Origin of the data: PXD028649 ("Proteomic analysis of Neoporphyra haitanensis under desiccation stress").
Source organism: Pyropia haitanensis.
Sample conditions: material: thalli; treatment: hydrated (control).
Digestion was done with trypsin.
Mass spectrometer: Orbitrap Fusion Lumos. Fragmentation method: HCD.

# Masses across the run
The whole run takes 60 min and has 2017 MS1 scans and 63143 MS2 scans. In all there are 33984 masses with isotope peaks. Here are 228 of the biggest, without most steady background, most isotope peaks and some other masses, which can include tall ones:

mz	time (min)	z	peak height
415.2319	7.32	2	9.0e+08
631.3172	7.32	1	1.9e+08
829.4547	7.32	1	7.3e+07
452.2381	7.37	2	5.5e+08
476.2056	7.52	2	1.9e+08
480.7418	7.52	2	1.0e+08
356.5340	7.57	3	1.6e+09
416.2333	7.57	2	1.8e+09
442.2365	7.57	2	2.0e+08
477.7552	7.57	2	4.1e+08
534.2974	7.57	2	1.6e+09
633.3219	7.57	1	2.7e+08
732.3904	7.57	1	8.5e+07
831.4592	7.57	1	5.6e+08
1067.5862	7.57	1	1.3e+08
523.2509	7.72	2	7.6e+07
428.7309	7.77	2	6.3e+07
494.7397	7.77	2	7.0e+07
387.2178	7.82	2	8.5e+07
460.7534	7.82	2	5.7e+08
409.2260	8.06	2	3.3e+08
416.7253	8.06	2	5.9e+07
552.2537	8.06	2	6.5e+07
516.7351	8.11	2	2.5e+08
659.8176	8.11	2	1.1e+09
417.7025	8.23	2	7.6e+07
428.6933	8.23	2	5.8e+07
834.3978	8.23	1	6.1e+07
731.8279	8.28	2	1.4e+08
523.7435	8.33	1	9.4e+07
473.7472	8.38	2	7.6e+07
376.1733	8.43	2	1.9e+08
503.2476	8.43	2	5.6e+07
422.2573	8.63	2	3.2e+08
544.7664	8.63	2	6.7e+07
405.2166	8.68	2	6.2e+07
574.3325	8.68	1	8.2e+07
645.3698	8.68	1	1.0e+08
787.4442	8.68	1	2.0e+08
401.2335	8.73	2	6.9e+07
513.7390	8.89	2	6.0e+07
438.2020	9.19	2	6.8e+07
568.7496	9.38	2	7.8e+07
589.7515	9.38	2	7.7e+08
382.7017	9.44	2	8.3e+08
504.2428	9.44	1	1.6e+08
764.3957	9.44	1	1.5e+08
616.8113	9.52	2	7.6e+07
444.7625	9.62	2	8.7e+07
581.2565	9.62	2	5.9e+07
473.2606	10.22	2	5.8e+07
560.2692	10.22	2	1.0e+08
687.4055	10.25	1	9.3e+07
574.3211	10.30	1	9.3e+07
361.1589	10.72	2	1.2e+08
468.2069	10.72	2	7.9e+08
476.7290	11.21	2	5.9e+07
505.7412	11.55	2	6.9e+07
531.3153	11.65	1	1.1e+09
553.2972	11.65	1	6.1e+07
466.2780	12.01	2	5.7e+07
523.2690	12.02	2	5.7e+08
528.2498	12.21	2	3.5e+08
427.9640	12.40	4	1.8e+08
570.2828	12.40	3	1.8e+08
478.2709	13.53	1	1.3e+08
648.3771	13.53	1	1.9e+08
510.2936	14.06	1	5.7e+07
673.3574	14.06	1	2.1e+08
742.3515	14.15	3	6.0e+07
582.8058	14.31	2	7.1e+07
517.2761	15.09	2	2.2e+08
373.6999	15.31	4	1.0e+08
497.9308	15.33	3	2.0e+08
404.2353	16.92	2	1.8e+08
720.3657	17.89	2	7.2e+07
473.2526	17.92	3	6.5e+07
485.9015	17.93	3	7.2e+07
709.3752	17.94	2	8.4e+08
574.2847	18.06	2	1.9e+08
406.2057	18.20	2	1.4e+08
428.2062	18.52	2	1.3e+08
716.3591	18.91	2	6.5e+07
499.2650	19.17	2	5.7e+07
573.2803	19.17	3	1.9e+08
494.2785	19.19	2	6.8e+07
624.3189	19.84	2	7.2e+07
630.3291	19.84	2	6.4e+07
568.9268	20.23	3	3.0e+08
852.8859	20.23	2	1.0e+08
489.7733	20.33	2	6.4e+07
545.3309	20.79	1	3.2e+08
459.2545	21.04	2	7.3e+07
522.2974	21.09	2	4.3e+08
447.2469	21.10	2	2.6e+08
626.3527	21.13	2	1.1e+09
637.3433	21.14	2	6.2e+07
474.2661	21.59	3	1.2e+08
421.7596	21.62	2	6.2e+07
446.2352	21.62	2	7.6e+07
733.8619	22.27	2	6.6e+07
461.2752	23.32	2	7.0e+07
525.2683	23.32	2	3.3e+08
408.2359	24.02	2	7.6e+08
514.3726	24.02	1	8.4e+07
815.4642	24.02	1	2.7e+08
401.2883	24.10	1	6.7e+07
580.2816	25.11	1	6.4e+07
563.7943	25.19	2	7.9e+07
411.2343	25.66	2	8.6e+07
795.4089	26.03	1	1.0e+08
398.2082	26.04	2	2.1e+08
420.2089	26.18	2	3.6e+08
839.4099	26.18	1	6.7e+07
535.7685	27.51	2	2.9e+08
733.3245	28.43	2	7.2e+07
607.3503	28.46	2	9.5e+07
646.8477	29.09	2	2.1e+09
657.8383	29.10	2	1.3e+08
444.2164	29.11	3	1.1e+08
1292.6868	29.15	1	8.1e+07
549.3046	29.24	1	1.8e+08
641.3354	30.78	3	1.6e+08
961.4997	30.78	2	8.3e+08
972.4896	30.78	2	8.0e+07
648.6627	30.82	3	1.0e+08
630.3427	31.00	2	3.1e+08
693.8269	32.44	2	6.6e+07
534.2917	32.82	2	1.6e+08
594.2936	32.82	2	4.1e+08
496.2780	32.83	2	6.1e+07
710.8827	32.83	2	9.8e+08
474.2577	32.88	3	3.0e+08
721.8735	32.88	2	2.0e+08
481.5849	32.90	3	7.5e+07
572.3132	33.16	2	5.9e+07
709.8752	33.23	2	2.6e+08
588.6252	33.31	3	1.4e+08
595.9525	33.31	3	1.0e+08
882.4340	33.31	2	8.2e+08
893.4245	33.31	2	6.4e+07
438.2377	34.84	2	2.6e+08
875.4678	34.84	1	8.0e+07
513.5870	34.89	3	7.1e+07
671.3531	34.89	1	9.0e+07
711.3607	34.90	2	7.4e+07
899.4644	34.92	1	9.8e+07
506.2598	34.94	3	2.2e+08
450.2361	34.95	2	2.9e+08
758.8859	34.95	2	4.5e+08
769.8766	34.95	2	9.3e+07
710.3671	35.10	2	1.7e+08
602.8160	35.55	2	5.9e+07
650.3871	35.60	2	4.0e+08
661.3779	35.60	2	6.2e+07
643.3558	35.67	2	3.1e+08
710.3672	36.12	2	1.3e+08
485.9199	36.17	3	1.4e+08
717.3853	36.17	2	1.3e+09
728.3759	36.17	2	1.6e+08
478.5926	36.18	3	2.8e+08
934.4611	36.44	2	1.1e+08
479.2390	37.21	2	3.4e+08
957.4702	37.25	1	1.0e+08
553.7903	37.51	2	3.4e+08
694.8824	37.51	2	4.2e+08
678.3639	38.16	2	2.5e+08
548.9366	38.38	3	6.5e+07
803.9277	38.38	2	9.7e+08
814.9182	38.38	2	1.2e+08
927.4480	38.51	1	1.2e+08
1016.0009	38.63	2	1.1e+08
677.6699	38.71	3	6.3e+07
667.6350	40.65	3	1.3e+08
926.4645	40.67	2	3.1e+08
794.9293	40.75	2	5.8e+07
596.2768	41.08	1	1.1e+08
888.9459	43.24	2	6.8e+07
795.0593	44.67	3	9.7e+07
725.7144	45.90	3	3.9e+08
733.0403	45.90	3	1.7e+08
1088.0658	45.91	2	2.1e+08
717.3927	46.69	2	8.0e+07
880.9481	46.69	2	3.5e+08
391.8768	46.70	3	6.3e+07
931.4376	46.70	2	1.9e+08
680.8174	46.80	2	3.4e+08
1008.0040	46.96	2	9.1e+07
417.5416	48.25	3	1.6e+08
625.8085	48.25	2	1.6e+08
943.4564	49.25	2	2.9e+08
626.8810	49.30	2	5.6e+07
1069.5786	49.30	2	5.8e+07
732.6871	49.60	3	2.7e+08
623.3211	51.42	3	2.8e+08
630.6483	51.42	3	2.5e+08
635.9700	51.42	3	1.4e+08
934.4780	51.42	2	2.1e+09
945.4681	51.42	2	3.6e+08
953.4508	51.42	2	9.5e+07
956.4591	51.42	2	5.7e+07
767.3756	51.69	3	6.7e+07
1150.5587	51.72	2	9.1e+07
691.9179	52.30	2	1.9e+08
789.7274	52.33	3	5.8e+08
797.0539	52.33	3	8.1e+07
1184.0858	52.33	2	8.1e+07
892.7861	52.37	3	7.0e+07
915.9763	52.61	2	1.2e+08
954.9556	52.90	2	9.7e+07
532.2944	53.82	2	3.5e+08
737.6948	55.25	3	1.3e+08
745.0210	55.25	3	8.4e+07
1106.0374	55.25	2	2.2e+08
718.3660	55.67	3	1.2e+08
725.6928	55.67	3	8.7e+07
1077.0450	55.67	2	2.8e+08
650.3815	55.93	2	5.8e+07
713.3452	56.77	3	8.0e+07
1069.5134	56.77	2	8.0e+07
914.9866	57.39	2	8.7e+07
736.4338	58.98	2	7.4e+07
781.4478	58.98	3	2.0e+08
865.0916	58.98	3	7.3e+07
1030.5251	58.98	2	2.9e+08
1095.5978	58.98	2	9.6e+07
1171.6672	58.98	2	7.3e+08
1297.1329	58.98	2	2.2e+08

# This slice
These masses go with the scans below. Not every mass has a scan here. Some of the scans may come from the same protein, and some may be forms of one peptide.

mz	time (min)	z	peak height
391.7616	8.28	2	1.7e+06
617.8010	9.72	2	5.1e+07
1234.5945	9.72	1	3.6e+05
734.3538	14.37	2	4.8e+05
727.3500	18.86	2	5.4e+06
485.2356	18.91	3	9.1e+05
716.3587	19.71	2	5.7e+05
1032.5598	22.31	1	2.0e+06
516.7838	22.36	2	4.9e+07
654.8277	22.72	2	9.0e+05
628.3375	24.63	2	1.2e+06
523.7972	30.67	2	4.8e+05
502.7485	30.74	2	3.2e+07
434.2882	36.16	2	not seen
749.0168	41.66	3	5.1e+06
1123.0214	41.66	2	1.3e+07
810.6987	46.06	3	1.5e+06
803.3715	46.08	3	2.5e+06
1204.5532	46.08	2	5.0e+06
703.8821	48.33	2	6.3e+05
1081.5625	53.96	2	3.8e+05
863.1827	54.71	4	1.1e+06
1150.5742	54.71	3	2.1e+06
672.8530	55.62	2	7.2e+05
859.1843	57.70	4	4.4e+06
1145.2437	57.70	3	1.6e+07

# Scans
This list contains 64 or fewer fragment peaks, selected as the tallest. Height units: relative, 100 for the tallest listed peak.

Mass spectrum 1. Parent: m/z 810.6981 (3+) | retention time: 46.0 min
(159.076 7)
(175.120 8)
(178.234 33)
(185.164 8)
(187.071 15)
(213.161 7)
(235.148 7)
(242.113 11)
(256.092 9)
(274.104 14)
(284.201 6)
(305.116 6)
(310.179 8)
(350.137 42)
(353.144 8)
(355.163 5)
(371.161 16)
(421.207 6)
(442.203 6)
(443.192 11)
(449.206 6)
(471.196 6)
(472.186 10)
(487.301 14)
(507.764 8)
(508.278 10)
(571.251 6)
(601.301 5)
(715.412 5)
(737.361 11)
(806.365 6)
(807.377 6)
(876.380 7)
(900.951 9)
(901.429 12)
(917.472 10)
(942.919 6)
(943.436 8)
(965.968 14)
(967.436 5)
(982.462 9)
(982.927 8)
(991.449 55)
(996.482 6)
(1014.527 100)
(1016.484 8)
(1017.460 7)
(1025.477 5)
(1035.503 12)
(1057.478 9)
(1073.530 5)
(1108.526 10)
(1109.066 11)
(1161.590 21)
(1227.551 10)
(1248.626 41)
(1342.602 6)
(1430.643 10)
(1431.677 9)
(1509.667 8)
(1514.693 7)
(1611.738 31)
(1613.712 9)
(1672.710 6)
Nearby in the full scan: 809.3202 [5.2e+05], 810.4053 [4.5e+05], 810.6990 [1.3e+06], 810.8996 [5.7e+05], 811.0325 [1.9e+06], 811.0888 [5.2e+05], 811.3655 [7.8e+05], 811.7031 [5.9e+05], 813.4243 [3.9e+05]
Fragment ions:
310.179: y2 +KY
601.301: y5 +AGY
1057.478: y9
1227.551: y11 +AV
1342.602: y12 +D
1514.693: y14 +TA
1611.738: y15 +P
806.365: y15++
942.919: y18++ +GSE
991.449: y19++ +P
187.071: b2 +GE
350.137: b3 +Y
449.206: b4 +V
1017.460: b10
1430.643: b15
982.462: y19-H2O++
982.927: y19-NH3++
159.076: a2
421.207: a4
242.113: internal PGS
256.092: internal GSE-H2O
274.104: internal GSE
371.161: internal PGSE
First choice: GEYVPGSEPTADAVGTFEAGYKY with a sodium ion in place of a proton (+21.982 Da) (unlocalised) - 90%

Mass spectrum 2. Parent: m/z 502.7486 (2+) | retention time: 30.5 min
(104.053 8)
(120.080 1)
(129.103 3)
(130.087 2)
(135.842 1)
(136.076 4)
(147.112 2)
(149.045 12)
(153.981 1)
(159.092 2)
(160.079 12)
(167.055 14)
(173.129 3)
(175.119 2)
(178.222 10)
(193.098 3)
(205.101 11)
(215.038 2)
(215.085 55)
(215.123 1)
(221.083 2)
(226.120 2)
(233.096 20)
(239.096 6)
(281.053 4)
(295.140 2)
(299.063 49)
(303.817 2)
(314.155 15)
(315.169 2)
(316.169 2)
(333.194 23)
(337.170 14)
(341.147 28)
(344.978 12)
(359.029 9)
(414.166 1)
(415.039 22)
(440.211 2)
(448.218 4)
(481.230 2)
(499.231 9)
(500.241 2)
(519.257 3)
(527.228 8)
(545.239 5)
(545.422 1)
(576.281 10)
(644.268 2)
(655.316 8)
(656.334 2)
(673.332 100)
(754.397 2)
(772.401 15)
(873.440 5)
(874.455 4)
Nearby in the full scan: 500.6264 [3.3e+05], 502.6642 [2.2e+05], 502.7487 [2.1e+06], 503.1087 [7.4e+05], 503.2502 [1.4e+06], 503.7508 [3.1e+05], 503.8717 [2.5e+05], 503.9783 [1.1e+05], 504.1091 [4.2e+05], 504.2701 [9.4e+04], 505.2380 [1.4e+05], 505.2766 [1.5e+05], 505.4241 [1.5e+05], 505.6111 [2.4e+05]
Fragment ions:
147.112: y1 +K
333.194: y2 +W
448.218: y3 +D
519.257: y4 +A
576.281: y5 +G
673.332: y6 +P
337.170: y6++
772.401: y7 +V
873.440: y8 +T
233.096: b2 +MT
129.103: y1-H2O
130.087: y1-NH3
316.169: y2-NH3
655.316: y6-H2O
754.397: y7-H2O
215.085: b2-H2O
314.155: b3-H2O
205.101: a2
226.120: internal PGA
341.147: internal PGAD
527.228: internal PGADW
104.053: immonium M
159.092: immonium W
First choice: MTVPGADWK - 99%

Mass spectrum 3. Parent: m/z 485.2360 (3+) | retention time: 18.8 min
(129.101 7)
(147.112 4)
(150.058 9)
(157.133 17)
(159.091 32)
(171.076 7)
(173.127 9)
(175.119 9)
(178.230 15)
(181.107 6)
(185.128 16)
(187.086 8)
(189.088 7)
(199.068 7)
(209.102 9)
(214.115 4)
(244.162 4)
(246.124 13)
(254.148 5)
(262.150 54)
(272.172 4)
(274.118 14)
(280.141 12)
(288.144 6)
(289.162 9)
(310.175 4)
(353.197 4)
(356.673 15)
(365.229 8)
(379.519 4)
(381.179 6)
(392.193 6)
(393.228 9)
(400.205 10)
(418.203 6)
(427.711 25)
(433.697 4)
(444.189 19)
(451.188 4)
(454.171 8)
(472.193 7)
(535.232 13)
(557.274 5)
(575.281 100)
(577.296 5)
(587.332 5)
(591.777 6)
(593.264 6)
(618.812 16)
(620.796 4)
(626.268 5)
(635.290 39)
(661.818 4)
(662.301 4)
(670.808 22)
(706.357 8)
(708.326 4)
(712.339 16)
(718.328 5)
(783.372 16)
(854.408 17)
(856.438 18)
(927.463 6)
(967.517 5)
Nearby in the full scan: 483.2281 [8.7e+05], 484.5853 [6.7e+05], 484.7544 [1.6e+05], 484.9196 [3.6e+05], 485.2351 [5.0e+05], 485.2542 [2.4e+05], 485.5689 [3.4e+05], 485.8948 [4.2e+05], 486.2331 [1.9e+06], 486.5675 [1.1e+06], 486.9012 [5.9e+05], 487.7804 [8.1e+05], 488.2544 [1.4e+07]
Fragment ions:
175.119: y1 +R
289.162: y2 +N
418.203: y3 +E
535.232: y9++
591.777: y10++ +I
635.290: y11++ +S
670.808: y12++ +A
185.128: b2 +LA
662.301: y12-NH3++
254.148: b3-H2O
157.133: a2
244.162: a3
First choice: LASIGVENTEENR plus a sodium ion in place of a proton (+21.982 Da), site not determined - 90%

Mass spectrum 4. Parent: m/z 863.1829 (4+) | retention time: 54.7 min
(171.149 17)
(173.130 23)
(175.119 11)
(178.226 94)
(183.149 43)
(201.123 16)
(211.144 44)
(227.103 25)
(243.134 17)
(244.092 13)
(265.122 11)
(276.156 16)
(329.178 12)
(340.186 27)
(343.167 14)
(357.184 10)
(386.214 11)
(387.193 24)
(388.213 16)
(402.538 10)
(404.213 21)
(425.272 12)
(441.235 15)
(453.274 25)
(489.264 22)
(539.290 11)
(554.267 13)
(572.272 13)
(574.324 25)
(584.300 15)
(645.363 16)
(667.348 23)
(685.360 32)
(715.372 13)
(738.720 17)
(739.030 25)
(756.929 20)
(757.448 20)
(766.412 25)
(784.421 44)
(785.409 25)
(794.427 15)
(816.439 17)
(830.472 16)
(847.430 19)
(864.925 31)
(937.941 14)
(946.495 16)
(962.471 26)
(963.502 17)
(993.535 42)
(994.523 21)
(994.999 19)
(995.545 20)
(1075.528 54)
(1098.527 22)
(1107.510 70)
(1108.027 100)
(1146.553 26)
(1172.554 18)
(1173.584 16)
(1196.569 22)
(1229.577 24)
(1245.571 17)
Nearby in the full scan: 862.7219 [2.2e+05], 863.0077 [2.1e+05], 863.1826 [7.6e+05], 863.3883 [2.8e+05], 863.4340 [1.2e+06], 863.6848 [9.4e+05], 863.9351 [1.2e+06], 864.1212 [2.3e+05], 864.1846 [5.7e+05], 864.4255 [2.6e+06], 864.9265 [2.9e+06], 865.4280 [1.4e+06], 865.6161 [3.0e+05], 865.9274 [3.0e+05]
Fragment ions:
276.156: y2 +EK
404.213: y3 +Q
574.324: y5 +AV
645.363: y6 +A
962.471: y9 +DTT
937.941: y17++
1107.510: y20++ +PEI
201.123: b2 +TV
329.178: b3 +Q
572.272: b6 +DAG
685.360: b7 +L
784.421: b8 +V
387.193: y3-NH3
1173.584: y11-NH3
1098.527: y20-H2O++
554.267: b6-H2O
667.348: b7-H2O
766.412: b8-H2O
173.130: a2
244.092: internal DAG
340.186: internal IEP
453.274: internal PIIE
First choice: TVQDAGLVPIIEPEILM(ox)DGDHDIDTTAAVQEK - 90%

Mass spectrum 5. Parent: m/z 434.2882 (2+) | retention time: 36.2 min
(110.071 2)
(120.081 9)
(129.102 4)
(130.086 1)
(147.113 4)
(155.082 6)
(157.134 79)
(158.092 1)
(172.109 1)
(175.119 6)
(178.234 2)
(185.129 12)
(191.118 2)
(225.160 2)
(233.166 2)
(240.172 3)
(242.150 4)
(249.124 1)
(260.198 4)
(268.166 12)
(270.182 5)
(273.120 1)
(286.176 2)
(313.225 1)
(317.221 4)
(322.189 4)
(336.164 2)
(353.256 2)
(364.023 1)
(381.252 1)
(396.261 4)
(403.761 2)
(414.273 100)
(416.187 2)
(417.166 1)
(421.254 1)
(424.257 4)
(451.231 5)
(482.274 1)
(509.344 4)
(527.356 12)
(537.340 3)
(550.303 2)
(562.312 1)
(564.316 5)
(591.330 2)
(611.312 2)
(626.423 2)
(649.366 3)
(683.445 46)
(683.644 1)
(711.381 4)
Fragment ions:
147.113: y1 +K
260.198: y2 +I
317.221: y3 +G
414.273: y4 +P
527.356: y5 +I
626.423: y6 +V
683.445: y7 +G
185.129: b2 +AI
242.150: b3 +G
129.102: y1-H2O
130.086: y1-NH3
396.261: y4-H2O
157.134: a2
155.082: internal PG
268.166: internal IPG
270.182: internal IGV
381.252: internal IPGI
First choice: AIGVIPGIK - 99%

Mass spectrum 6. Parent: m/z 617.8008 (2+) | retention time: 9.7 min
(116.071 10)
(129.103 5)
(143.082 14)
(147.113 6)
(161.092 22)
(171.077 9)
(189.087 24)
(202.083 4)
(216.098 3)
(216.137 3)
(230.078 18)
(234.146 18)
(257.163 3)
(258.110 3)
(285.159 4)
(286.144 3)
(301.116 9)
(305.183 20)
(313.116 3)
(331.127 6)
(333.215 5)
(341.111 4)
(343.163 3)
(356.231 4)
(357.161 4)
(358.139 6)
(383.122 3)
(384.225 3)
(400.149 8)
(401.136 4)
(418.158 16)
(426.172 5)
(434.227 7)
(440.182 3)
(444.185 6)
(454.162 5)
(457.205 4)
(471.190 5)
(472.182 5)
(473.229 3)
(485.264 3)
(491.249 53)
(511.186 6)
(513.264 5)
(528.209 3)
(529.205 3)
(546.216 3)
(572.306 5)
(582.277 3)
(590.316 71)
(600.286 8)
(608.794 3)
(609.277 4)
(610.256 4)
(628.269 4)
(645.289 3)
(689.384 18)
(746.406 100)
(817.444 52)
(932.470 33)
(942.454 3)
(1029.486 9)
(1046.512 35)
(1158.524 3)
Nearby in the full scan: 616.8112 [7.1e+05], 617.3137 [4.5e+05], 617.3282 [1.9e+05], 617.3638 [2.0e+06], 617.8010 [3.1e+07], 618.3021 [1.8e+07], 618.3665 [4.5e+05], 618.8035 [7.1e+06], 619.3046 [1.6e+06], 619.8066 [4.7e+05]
Fragment ions:
147.113: y1 +K
234.146: y2 +S
305.183: y3 +A
434.227: y4 +E
491.249: y5 +G
590.316: y6 +V
689.384: y7 +V
746.406: y8 +G
817.444: y9 +A
932.470: y10 +D
1046.512: y11 +N
189.087: b2 +ST
418.158: b4 +ND
546.216: b6 +AG
645.289: b7 +V
129.103: y1-H2O
216.137: y2-H2O
572.306: y6-H2O
1029.486: y11-NH3
171.077: b2-H2O
400.149: b4-H2O
401.136: b4-NH3
528.209: b6-H2O
161.092: a2
608.794: prec-H2O++
202.083: internal ND-CO
216.098: internal TN
230.078: internal ND
258.110: internal GEA
301.116: internal NDA
313.116: internal TND-H2O
331.127: internal TND
343.163: internal DAGV
358.139: internal NDAG
First choice: STNDAGVVGEASK - 99%

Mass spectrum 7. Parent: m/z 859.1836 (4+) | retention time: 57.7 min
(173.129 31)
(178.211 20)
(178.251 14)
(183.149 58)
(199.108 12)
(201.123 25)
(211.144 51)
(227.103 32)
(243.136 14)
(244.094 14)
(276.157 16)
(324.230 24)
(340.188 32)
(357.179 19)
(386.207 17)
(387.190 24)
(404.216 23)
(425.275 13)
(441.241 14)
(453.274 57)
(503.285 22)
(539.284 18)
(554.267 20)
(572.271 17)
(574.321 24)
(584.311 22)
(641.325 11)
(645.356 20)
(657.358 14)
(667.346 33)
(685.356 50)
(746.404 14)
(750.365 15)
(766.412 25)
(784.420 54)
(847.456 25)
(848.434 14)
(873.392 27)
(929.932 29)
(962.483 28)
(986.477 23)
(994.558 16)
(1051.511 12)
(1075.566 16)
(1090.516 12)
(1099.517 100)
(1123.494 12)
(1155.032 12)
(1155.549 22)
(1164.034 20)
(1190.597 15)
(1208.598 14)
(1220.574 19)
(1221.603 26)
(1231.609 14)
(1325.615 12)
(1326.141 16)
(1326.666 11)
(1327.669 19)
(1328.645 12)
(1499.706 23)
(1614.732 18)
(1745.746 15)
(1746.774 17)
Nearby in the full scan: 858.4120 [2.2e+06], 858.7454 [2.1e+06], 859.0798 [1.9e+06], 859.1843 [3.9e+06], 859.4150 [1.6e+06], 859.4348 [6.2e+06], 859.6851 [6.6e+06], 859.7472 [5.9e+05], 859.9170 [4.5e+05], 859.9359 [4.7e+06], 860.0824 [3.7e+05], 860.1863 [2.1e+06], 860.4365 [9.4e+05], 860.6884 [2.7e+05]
Compared with scan 4, the neutral mass is about 16.00 Da lighter. Recurring here: scan 4's b6, b7, b8, y2, y3, y5, y6 and y9. Shifted by that mass, divided by the ion's charge: scan 4's y17++ to 929.932, y20++ to 1099.517.
Fragment ions:
276.157: y2 +EK
404.216: y3 +Q
503.285: y4 +V
574.321: y5 +A
645.356: y6 +A
746.404: y7 +T
847.456: y8 +T
962.483: y9 +D
1075.566: y10 +I
1190.597: y11 +D
1327.669: y12 +H
1499.706: y14 +GD
750.365: y14++
1614.732: y15 +D
873.392: y16++ +M
929.932: y17++ +L
986.477: y18++ +I
1099.517: y20++ +PE
1164.034: y21++ +E
1220.574: y22++ +I
201.123: b2 +TV
572.271: b6
685.356: b7 +L
784.420: b8 +V
994.558: b10 +PI
386.207: y3-H2O
387.190: y3-NH3
243.136: y4-H2O++
1090.516: y20-H2O++
1155.032: y21-H2O++
554.267: b6-H2O
667.346: b7-H2O
766.412: b8-H2O
173.129: a2
657.358: a7
183.149: internal PI-CO
199.108: internal EP-CO
211.144: internal PI
227.103: internal EP
244.094: internal QD
324.230: internal PII
340.188: internal IEP
357.179: internal VQE
453.274: internal PIIE
584.311: internal PEILM
First choice: TVQDAGLVPIIEPEILMDGDHDIDTTAAVQEK - 99%

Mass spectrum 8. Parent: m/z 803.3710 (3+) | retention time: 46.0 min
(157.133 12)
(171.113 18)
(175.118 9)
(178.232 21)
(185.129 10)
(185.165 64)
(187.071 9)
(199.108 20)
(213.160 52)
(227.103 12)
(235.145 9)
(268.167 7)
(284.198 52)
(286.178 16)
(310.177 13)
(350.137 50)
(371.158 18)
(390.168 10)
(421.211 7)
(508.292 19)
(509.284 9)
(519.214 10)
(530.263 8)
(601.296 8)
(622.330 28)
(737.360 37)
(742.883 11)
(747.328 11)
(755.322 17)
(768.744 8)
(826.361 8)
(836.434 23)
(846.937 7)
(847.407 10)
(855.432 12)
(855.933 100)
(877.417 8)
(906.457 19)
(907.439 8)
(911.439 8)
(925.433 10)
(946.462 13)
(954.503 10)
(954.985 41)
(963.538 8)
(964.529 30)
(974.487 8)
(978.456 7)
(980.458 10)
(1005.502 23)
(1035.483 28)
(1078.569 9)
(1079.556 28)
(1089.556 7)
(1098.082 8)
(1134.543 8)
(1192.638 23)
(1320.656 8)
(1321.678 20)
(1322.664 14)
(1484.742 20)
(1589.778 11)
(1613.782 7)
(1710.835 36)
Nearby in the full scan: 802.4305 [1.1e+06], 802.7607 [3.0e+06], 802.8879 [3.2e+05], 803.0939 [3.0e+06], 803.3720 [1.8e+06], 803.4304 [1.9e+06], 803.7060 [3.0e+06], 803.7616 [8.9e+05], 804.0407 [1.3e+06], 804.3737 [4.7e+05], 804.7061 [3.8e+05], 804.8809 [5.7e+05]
Relative to scan 1, this peptide measures about 21.98 Da lighter. Recurring here: scan 1's b2, b3, y2 and y5. Shifted by that mass, divided by the ion's charge: that scan's y9 to 1035.483, y15 to 1589.778, y19++ to 980.458.
Fragment ions:
310.177: y2 +KY
530.263: y4 +GY
601.296: y5 +A
877.417: y7 +FE
978.456: y8 +T
1035.483: y9 +G
1134.543: y10 +V
1589.778: y15
980.458: y19++
187.071: b2 +GE
350.137: b3 +Y
First choice: GEYVPGSEPTADAVGTFEAGYKY - 90%
Another precursor seems to contribute: LVALTPTPEYELDKVNNGLYR, 3+, precursor 802.43. Ions: y1 175.118, b2 213.160, b3 284.198, y4 508.292, y5 622.330, y8 963.538, y9 1078.569

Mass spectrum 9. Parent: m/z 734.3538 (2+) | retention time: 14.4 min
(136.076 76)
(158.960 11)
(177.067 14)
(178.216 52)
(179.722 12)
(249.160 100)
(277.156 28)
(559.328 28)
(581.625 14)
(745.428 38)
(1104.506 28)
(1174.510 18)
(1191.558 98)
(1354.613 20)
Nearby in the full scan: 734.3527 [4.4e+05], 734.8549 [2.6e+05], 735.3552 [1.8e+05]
Fragment ions: nothing assigned
First choice: no reliable match

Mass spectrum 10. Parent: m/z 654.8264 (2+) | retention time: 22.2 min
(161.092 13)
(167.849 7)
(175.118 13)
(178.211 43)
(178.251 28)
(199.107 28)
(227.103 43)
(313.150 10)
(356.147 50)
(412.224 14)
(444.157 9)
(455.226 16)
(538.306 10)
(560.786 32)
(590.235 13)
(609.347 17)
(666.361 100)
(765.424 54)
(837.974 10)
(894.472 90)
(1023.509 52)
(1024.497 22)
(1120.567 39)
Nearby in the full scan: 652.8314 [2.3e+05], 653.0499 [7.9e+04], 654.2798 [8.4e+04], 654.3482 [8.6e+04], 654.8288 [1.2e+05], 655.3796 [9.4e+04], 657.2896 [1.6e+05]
Fragment ions:
175.118: y1 +R
538.306: y4 +YTV
609.347: y5 +A
666.361: y6 +G
765.424: y7 +V
894.472: y8 +Q(deam)
1023.509: y9 +E
1120.567: y10 +P
560.786: y10++
161.092: a2
199.107: internal PE-CO
227.103: internal PE
356.147: internal PEQ(deam)
First choice: TSPEQ(deam)VGAYTVR - 99%

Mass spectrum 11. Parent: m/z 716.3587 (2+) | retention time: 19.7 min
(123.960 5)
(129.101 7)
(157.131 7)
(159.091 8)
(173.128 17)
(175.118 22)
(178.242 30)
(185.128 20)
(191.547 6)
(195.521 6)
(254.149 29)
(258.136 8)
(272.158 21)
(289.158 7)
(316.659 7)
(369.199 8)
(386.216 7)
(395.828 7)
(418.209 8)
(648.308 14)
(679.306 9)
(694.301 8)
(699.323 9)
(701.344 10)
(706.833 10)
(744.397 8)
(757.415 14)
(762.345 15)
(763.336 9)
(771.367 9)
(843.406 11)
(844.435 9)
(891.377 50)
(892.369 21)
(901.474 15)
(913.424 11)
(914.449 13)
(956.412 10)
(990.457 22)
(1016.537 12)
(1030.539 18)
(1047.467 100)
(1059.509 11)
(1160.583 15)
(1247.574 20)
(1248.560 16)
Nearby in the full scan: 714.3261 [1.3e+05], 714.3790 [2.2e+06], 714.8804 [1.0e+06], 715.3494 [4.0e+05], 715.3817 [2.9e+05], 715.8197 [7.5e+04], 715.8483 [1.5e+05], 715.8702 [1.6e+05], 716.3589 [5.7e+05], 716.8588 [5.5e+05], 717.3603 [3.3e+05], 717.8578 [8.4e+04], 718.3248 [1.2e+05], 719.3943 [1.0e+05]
Compared with scan 3, the neutral mass is about 21.98 Da lighter. Shared peaks include that scan's b2, y1, y2 and y3.
Fragment ions:
175.118: y1 +R
289.158: y2 +N
418.209: y3 +E
762.345: y6 +NTE
891.377: y7 +E
990.457: y8 +V
1047.467: y9 +G
1247.574: y11 +SI
185.128: b2 +LA
272.158: b3 +S
254.149: b3-H2O
157.131: a2
First choice: LASIGVENTEENR - 99%

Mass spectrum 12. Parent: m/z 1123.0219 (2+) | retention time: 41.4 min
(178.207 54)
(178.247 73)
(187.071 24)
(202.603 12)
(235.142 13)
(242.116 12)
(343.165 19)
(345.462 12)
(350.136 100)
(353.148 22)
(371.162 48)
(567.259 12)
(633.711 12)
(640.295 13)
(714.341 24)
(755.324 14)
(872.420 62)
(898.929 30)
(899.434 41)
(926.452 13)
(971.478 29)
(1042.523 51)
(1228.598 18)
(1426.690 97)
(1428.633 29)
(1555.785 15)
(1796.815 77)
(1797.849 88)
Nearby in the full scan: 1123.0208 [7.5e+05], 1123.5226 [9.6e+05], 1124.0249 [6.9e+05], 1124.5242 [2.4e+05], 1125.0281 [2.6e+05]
Relative to scan 8, the neutral mass is about 163.06 Da lighter. Shared peaks include that scan's b2 and b3. Shifted by that mass, divided by the ion's charge: that scan's y7 to 714.341 (y6 here), y9 to 872.420 (y8 here), y10 to 971.478 (y9 here), y15 to 1426.690 (y14 here), y19++ to 898.929 (y18++ here).
Fragment ions:
714.341: y6
872.420: y8 +GT
971.478: y9 +V
1042.523: y10 +A
1228.598: y12 +AD
1426.690: y14 +PT
1796.815: y18
898.929: y18++
187.071: b2 +GE
350.136: b3 +Y
242.116: internal PGS
899.434: y18++ 13C
First choice: GEYVPGSEPTADAVGTFEAGYK - 90%

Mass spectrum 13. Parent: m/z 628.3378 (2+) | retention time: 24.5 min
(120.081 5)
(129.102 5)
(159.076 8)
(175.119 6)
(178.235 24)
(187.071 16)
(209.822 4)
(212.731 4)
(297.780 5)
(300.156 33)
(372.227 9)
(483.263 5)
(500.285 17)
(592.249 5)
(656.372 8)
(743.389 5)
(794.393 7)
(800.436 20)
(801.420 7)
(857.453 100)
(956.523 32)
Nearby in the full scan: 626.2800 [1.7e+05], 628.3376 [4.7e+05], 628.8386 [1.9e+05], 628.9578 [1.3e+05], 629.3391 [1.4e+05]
Fragment ions:
175.119: y1 +R
500.285: y4 +PVE
656.372: y6 +GV
800.436: y8 +GS
857.453: y9 +G
956.523: y10 +V
187.071: b2 +DA
300.156: b3 +L
483.263: y4-NH3
159.076: a2
First choice: DALVGGSGVPVER - 99%

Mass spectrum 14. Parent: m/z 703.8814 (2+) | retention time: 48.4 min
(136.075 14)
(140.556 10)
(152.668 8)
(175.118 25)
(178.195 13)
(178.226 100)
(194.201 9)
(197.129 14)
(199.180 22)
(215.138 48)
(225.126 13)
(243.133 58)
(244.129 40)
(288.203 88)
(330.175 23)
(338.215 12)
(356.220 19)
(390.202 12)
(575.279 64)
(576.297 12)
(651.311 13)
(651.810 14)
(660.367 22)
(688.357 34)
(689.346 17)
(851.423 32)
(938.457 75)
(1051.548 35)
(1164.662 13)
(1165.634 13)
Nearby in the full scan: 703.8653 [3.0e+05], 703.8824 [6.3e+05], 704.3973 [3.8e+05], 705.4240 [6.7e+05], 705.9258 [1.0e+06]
Fragment ions:
390.202: y3 +QDK
575.279: y6 +GGA
688.357: y7 +I
851.423: y8 +Y
938.457: y9 +S
1051.548: y10 +L
243.133: b2 +EL
356.220: b3 +L
244.129: y2-H2O
225.126: b2-H2O
215.138: a2
136.075: immonium Y
First choice: ELLLSYIGGAQDK - 99%

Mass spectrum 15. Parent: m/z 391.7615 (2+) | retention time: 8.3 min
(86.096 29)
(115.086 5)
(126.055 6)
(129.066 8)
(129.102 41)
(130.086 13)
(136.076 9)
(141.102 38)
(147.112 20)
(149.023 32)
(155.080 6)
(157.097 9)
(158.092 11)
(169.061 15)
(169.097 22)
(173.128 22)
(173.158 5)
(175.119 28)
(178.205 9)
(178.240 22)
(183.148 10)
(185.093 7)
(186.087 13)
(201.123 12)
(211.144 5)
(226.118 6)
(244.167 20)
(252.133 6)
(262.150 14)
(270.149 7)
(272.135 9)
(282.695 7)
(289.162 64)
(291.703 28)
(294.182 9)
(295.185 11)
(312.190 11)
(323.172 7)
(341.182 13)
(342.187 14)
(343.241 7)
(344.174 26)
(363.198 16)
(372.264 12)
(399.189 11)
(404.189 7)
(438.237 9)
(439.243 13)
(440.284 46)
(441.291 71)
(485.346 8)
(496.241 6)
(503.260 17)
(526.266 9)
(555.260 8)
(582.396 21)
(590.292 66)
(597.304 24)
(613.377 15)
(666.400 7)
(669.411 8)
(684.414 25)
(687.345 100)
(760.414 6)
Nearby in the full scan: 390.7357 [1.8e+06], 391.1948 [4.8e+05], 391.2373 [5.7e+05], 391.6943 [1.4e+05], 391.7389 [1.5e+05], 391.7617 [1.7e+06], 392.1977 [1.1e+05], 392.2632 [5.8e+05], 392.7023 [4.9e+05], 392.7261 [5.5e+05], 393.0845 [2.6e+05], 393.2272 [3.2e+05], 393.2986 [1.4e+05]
Fragment ions:
147.112: y1 +K
244.167: y2 +P
372.264: y3 +K
485.346: y4 +I
582.396: y5 +P
291.703: y5++
201.123: b2 +IS
129.102: y1-H2O
130.086: y1-NH3
173.128: a2
86.096: immonium L/I
First choice: ISPIKPK - 70%

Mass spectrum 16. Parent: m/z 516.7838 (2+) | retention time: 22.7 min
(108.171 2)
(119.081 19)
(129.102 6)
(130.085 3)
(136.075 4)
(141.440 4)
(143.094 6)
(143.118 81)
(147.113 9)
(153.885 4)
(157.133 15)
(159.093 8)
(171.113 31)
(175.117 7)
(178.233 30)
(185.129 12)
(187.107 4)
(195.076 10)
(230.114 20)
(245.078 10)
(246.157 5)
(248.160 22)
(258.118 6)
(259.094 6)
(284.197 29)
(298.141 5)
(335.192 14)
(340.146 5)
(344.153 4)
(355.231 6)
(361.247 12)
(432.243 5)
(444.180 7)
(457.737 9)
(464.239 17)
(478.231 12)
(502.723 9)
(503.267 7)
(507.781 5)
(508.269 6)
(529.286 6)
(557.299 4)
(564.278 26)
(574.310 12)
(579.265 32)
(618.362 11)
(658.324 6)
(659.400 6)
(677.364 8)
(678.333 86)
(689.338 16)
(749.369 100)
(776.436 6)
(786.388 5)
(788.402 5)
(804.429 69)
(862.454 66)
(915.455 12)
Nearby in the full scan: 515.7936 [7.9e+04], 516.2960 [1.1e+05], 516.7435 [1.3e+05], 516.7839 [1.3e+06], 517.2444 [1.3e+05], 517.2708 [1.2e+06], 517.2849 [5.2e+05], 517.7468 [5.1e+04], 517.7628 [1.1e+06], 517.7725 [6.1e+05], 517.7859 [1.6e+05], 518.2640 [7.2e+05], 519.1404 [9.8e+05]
Fragment ions:
147.113: y1 +K
248.160: y2 +T
335.192: y3 +S
464.239: y4 +E
579.265: y5 +D
678.333: y6 +V
749.369: y7 +A
862.454: y8 +L
171.113: b2 +GI
284.197: b3 +L
355.231: b4 +A
129.102: y1-H2O
130.085: y1-NH3
143.118: a2
507.781: prec-H2O++
508.269: prec-NH3++
157.133: internal LA-CO
185.129: internal LA
245.078: internal DE
First choice: GILAVDESTK - 99%

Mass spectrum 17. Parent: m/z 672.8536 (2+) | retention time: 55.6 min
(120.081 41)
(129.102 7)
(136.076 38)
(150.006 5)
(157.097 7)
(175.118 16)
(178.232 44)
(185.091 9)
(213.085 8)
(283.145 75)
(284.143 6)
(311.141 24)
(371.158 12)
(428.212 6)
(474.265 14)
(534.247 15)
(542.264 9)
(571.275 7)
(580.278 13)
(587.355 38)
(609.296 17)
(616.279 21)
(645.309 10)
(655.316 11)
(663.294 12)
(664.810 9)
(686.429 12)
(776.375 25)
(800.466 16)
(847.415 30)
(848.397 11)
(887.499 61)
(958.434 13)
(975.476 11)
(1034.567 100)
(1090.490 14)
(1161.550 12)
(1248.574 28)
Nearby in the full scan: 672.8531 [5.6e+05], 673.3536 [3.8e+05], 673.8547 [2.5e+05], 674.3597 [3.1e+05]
Fragment ions:
175.118: y1 +R
474.265: y4 +EAV
587.355: y5 +L
686.429: y6 +V
800.466: y7 +N
887.499: y8 +S
1034.567: y9 +F
311.141: b2 +FY
283.145: a2
120.081: immonium F
136.076: immonium Y
First choice: FYFSNVLEAVR - 99%

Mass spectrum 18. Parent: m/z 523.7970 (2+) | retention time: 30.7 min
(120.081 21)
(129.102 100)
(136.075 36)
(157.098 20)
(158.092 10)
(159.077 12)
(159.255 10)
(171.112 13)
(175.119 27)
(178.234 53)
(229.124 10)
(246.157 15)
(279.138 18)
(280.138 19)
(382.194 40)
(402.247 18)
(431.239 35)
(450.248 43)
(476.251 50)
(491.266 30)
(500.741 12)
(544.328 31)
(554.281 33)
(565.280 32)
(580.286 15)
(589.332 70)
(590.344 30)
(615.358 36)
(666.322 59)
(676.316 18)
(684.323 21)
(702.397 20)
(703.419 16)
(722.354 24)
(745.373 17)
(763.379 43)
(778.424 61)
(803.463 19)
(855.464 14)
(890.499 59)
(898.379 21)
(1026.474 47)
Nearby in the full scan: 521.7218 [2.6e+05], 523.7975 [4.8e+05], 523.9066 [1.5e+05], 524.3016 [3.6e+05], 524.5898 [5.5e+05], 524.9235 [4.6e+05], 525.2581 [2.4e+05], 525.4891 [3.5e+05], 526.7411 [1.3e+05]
Fragment ions:
175.119: y1 +R
246.157: y2 +A
476.251: y4 +TE
589.332: y5 +L
803.463: y7 +TL
890.499: y8 +S
157.098: b2 +GV
158.092: y1-NH3
129.102: a2
First choice: GVSTLLTEAR - 95%

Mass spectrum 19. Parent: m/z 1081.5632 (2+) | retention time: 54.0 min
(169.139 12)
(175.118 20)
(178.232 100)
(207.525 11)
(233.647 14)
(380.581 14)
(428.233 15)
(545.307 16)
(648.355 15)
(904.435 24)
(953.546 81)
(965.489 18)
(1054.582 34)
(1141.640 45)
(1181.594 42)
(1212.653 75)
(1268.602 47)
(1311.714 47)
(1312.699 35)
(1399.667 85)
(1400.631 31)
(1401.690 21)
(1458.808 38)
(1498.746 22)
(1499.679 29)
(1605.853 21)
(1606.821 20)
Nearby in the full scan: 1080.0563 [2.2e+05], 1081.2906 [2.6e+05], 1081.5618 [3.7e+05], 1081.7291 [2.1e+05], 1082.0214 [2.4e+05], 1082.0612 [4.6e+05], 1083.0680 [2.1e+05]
Fragment ions:
175.118: y1 +R
545.307: y5
953.546: y9
1054.582: y10 +T
1141.640: y11 +S
1212.653: y12 +A
1311.714: y13 +V
1458.808: y14 +F
1605.853: y15 +F
First choice: AVADAEFFVASTPPTLAGE(me)VR - 35%

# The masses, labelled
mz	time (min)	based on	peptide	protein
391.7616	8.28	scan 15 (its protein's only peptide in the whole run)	ISPIKPK (uncertain)	rps18, if the peptide is right (rests on one peptide)
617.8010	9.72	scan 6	STNDAGVVGEASK	Uncharacterized protein (A0ACC3BV45)
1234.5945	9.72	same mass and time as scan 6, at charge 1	STNDAGVVGEASK	Uncharacterized protein (A0ACC3BV45)
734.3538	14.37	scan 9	unlabelled	-
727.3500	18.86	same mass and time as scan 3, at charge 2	LASIGVENTEENR with a sodium ion in place of a proton (+21.982 Da); the site is not settled	Uncharacterized protein (A0ACC3BV45)
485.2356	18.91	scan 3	LASIGVENTEENR plus a sodium ion in place of a proton (+21.982 Da), site not determined	Uncharacterized protein (A0ACC3BV45)
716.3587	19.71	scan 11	LASIGVENTEENR	Uncharacterized protein (A0ACC3BV45)
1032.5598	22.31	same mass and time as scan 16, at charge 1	GILAVDESTK	Uncharacterized protein (A0ACC3BV45)
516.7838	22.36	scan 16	GILAVDESTK	Uncharacterized protein (A0ACC3BV45)
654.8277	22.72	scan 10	TSPEQ(deam)VGAYTVR	Uncharacterized protein (A0ACC3BV45)
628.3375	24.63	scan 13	DALVGGSGVPVER	Uncharacterized protein (A0ACC3BX61)
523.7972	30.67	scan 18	GVSTLLTEAR	Uncharacterized protein (A0ACC3C8V7)
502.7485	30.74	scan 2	MTVPGADWK	Uncharacterized protein (A0ACC3BV45)
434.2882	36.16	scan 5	AIGVIPGIK	Uncharacterized protein (A0ACC3BV45)
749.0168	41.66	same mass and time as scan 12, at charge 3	GEYVPGSEPTADAVGTFEAGYK	Uncharacterized protein (A0ACC3BV45)
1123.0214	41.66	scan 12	GEYVPGSEPTADAVGTFEAGYK	Uncharacterized protein (A0ACC3BV45)
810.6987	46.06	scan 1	GEYVPGSEPTADAVGTFEAGYKY and a sodium ion in place of a proton (+21.982 Da), position not fixed by the fragments	Uncharacterized protein (A0ACC3BV45)
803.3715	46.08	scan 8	GEYVPGSEPTADAVGTFEAGYKY	Uncharacterized protein (A0ACC3BV45)
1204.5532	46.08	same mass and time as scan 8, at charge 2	GEYVPGSEPTADAVGTFEAGYKY	Uncharacterized protein (A0ACC3BV45)
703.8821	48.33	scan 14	ELLLSYIGGAQDK	Uncharacterized protein (A0ACC3C8V7)
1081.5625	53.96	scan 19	AVADAEFFVASTPPTLAGE(me)VR (only a guess)	Uncharacterized protein (A0ACC3BX61), if the peptide is right
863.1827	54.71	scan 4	TVQDAGLVPIIEPEILM(ox)DGDHDIDTTAAVQEK	Uncharacterized protein (A0ACC3BV45)
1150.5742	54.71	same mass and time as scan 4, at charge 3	TVQDAGLVPIIEPEILM(ox)DGDHDIDTTAAVQEK	Uncharacterized protein (A0ACC3BV45)
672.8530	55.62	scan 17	FYFSNVLEAVR	Uncharacterized protein (A0ACC3C7X2)
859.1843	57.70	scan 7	TVQDAGLVPIIEPEILMDGDHDIDTTAAVQEK	Uncharacterized protein (A0ACC3BV45)
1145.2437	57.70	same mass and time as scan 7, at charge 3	TVQDAGLVPIIEPEILMDGDHDIDTTAAVQEK	Uncharacterized protein (A0ACC3BV45)

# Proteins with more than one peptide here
- Scans 1, 2, 3, 4, 5, 6, 7, 8, 10, 11, 12 and 16: 9 peptides of Uncharacterized protein (I4F81_004202, A0ACC3BV45, Pyropia yezoensis). These scans cover residues 49-61, 79-88, 94-106, 149-157, 227-258, 283-291, 294-305 and 391-413 of its 413 residues.
- Scans 14 and 18: 2 peptides of Uncharacterized protein (I4F81_009061, A0ACC3C8V7, Pyropia yezoensis). These scans cover residues 99-108 and 434-446 of its 565 residues.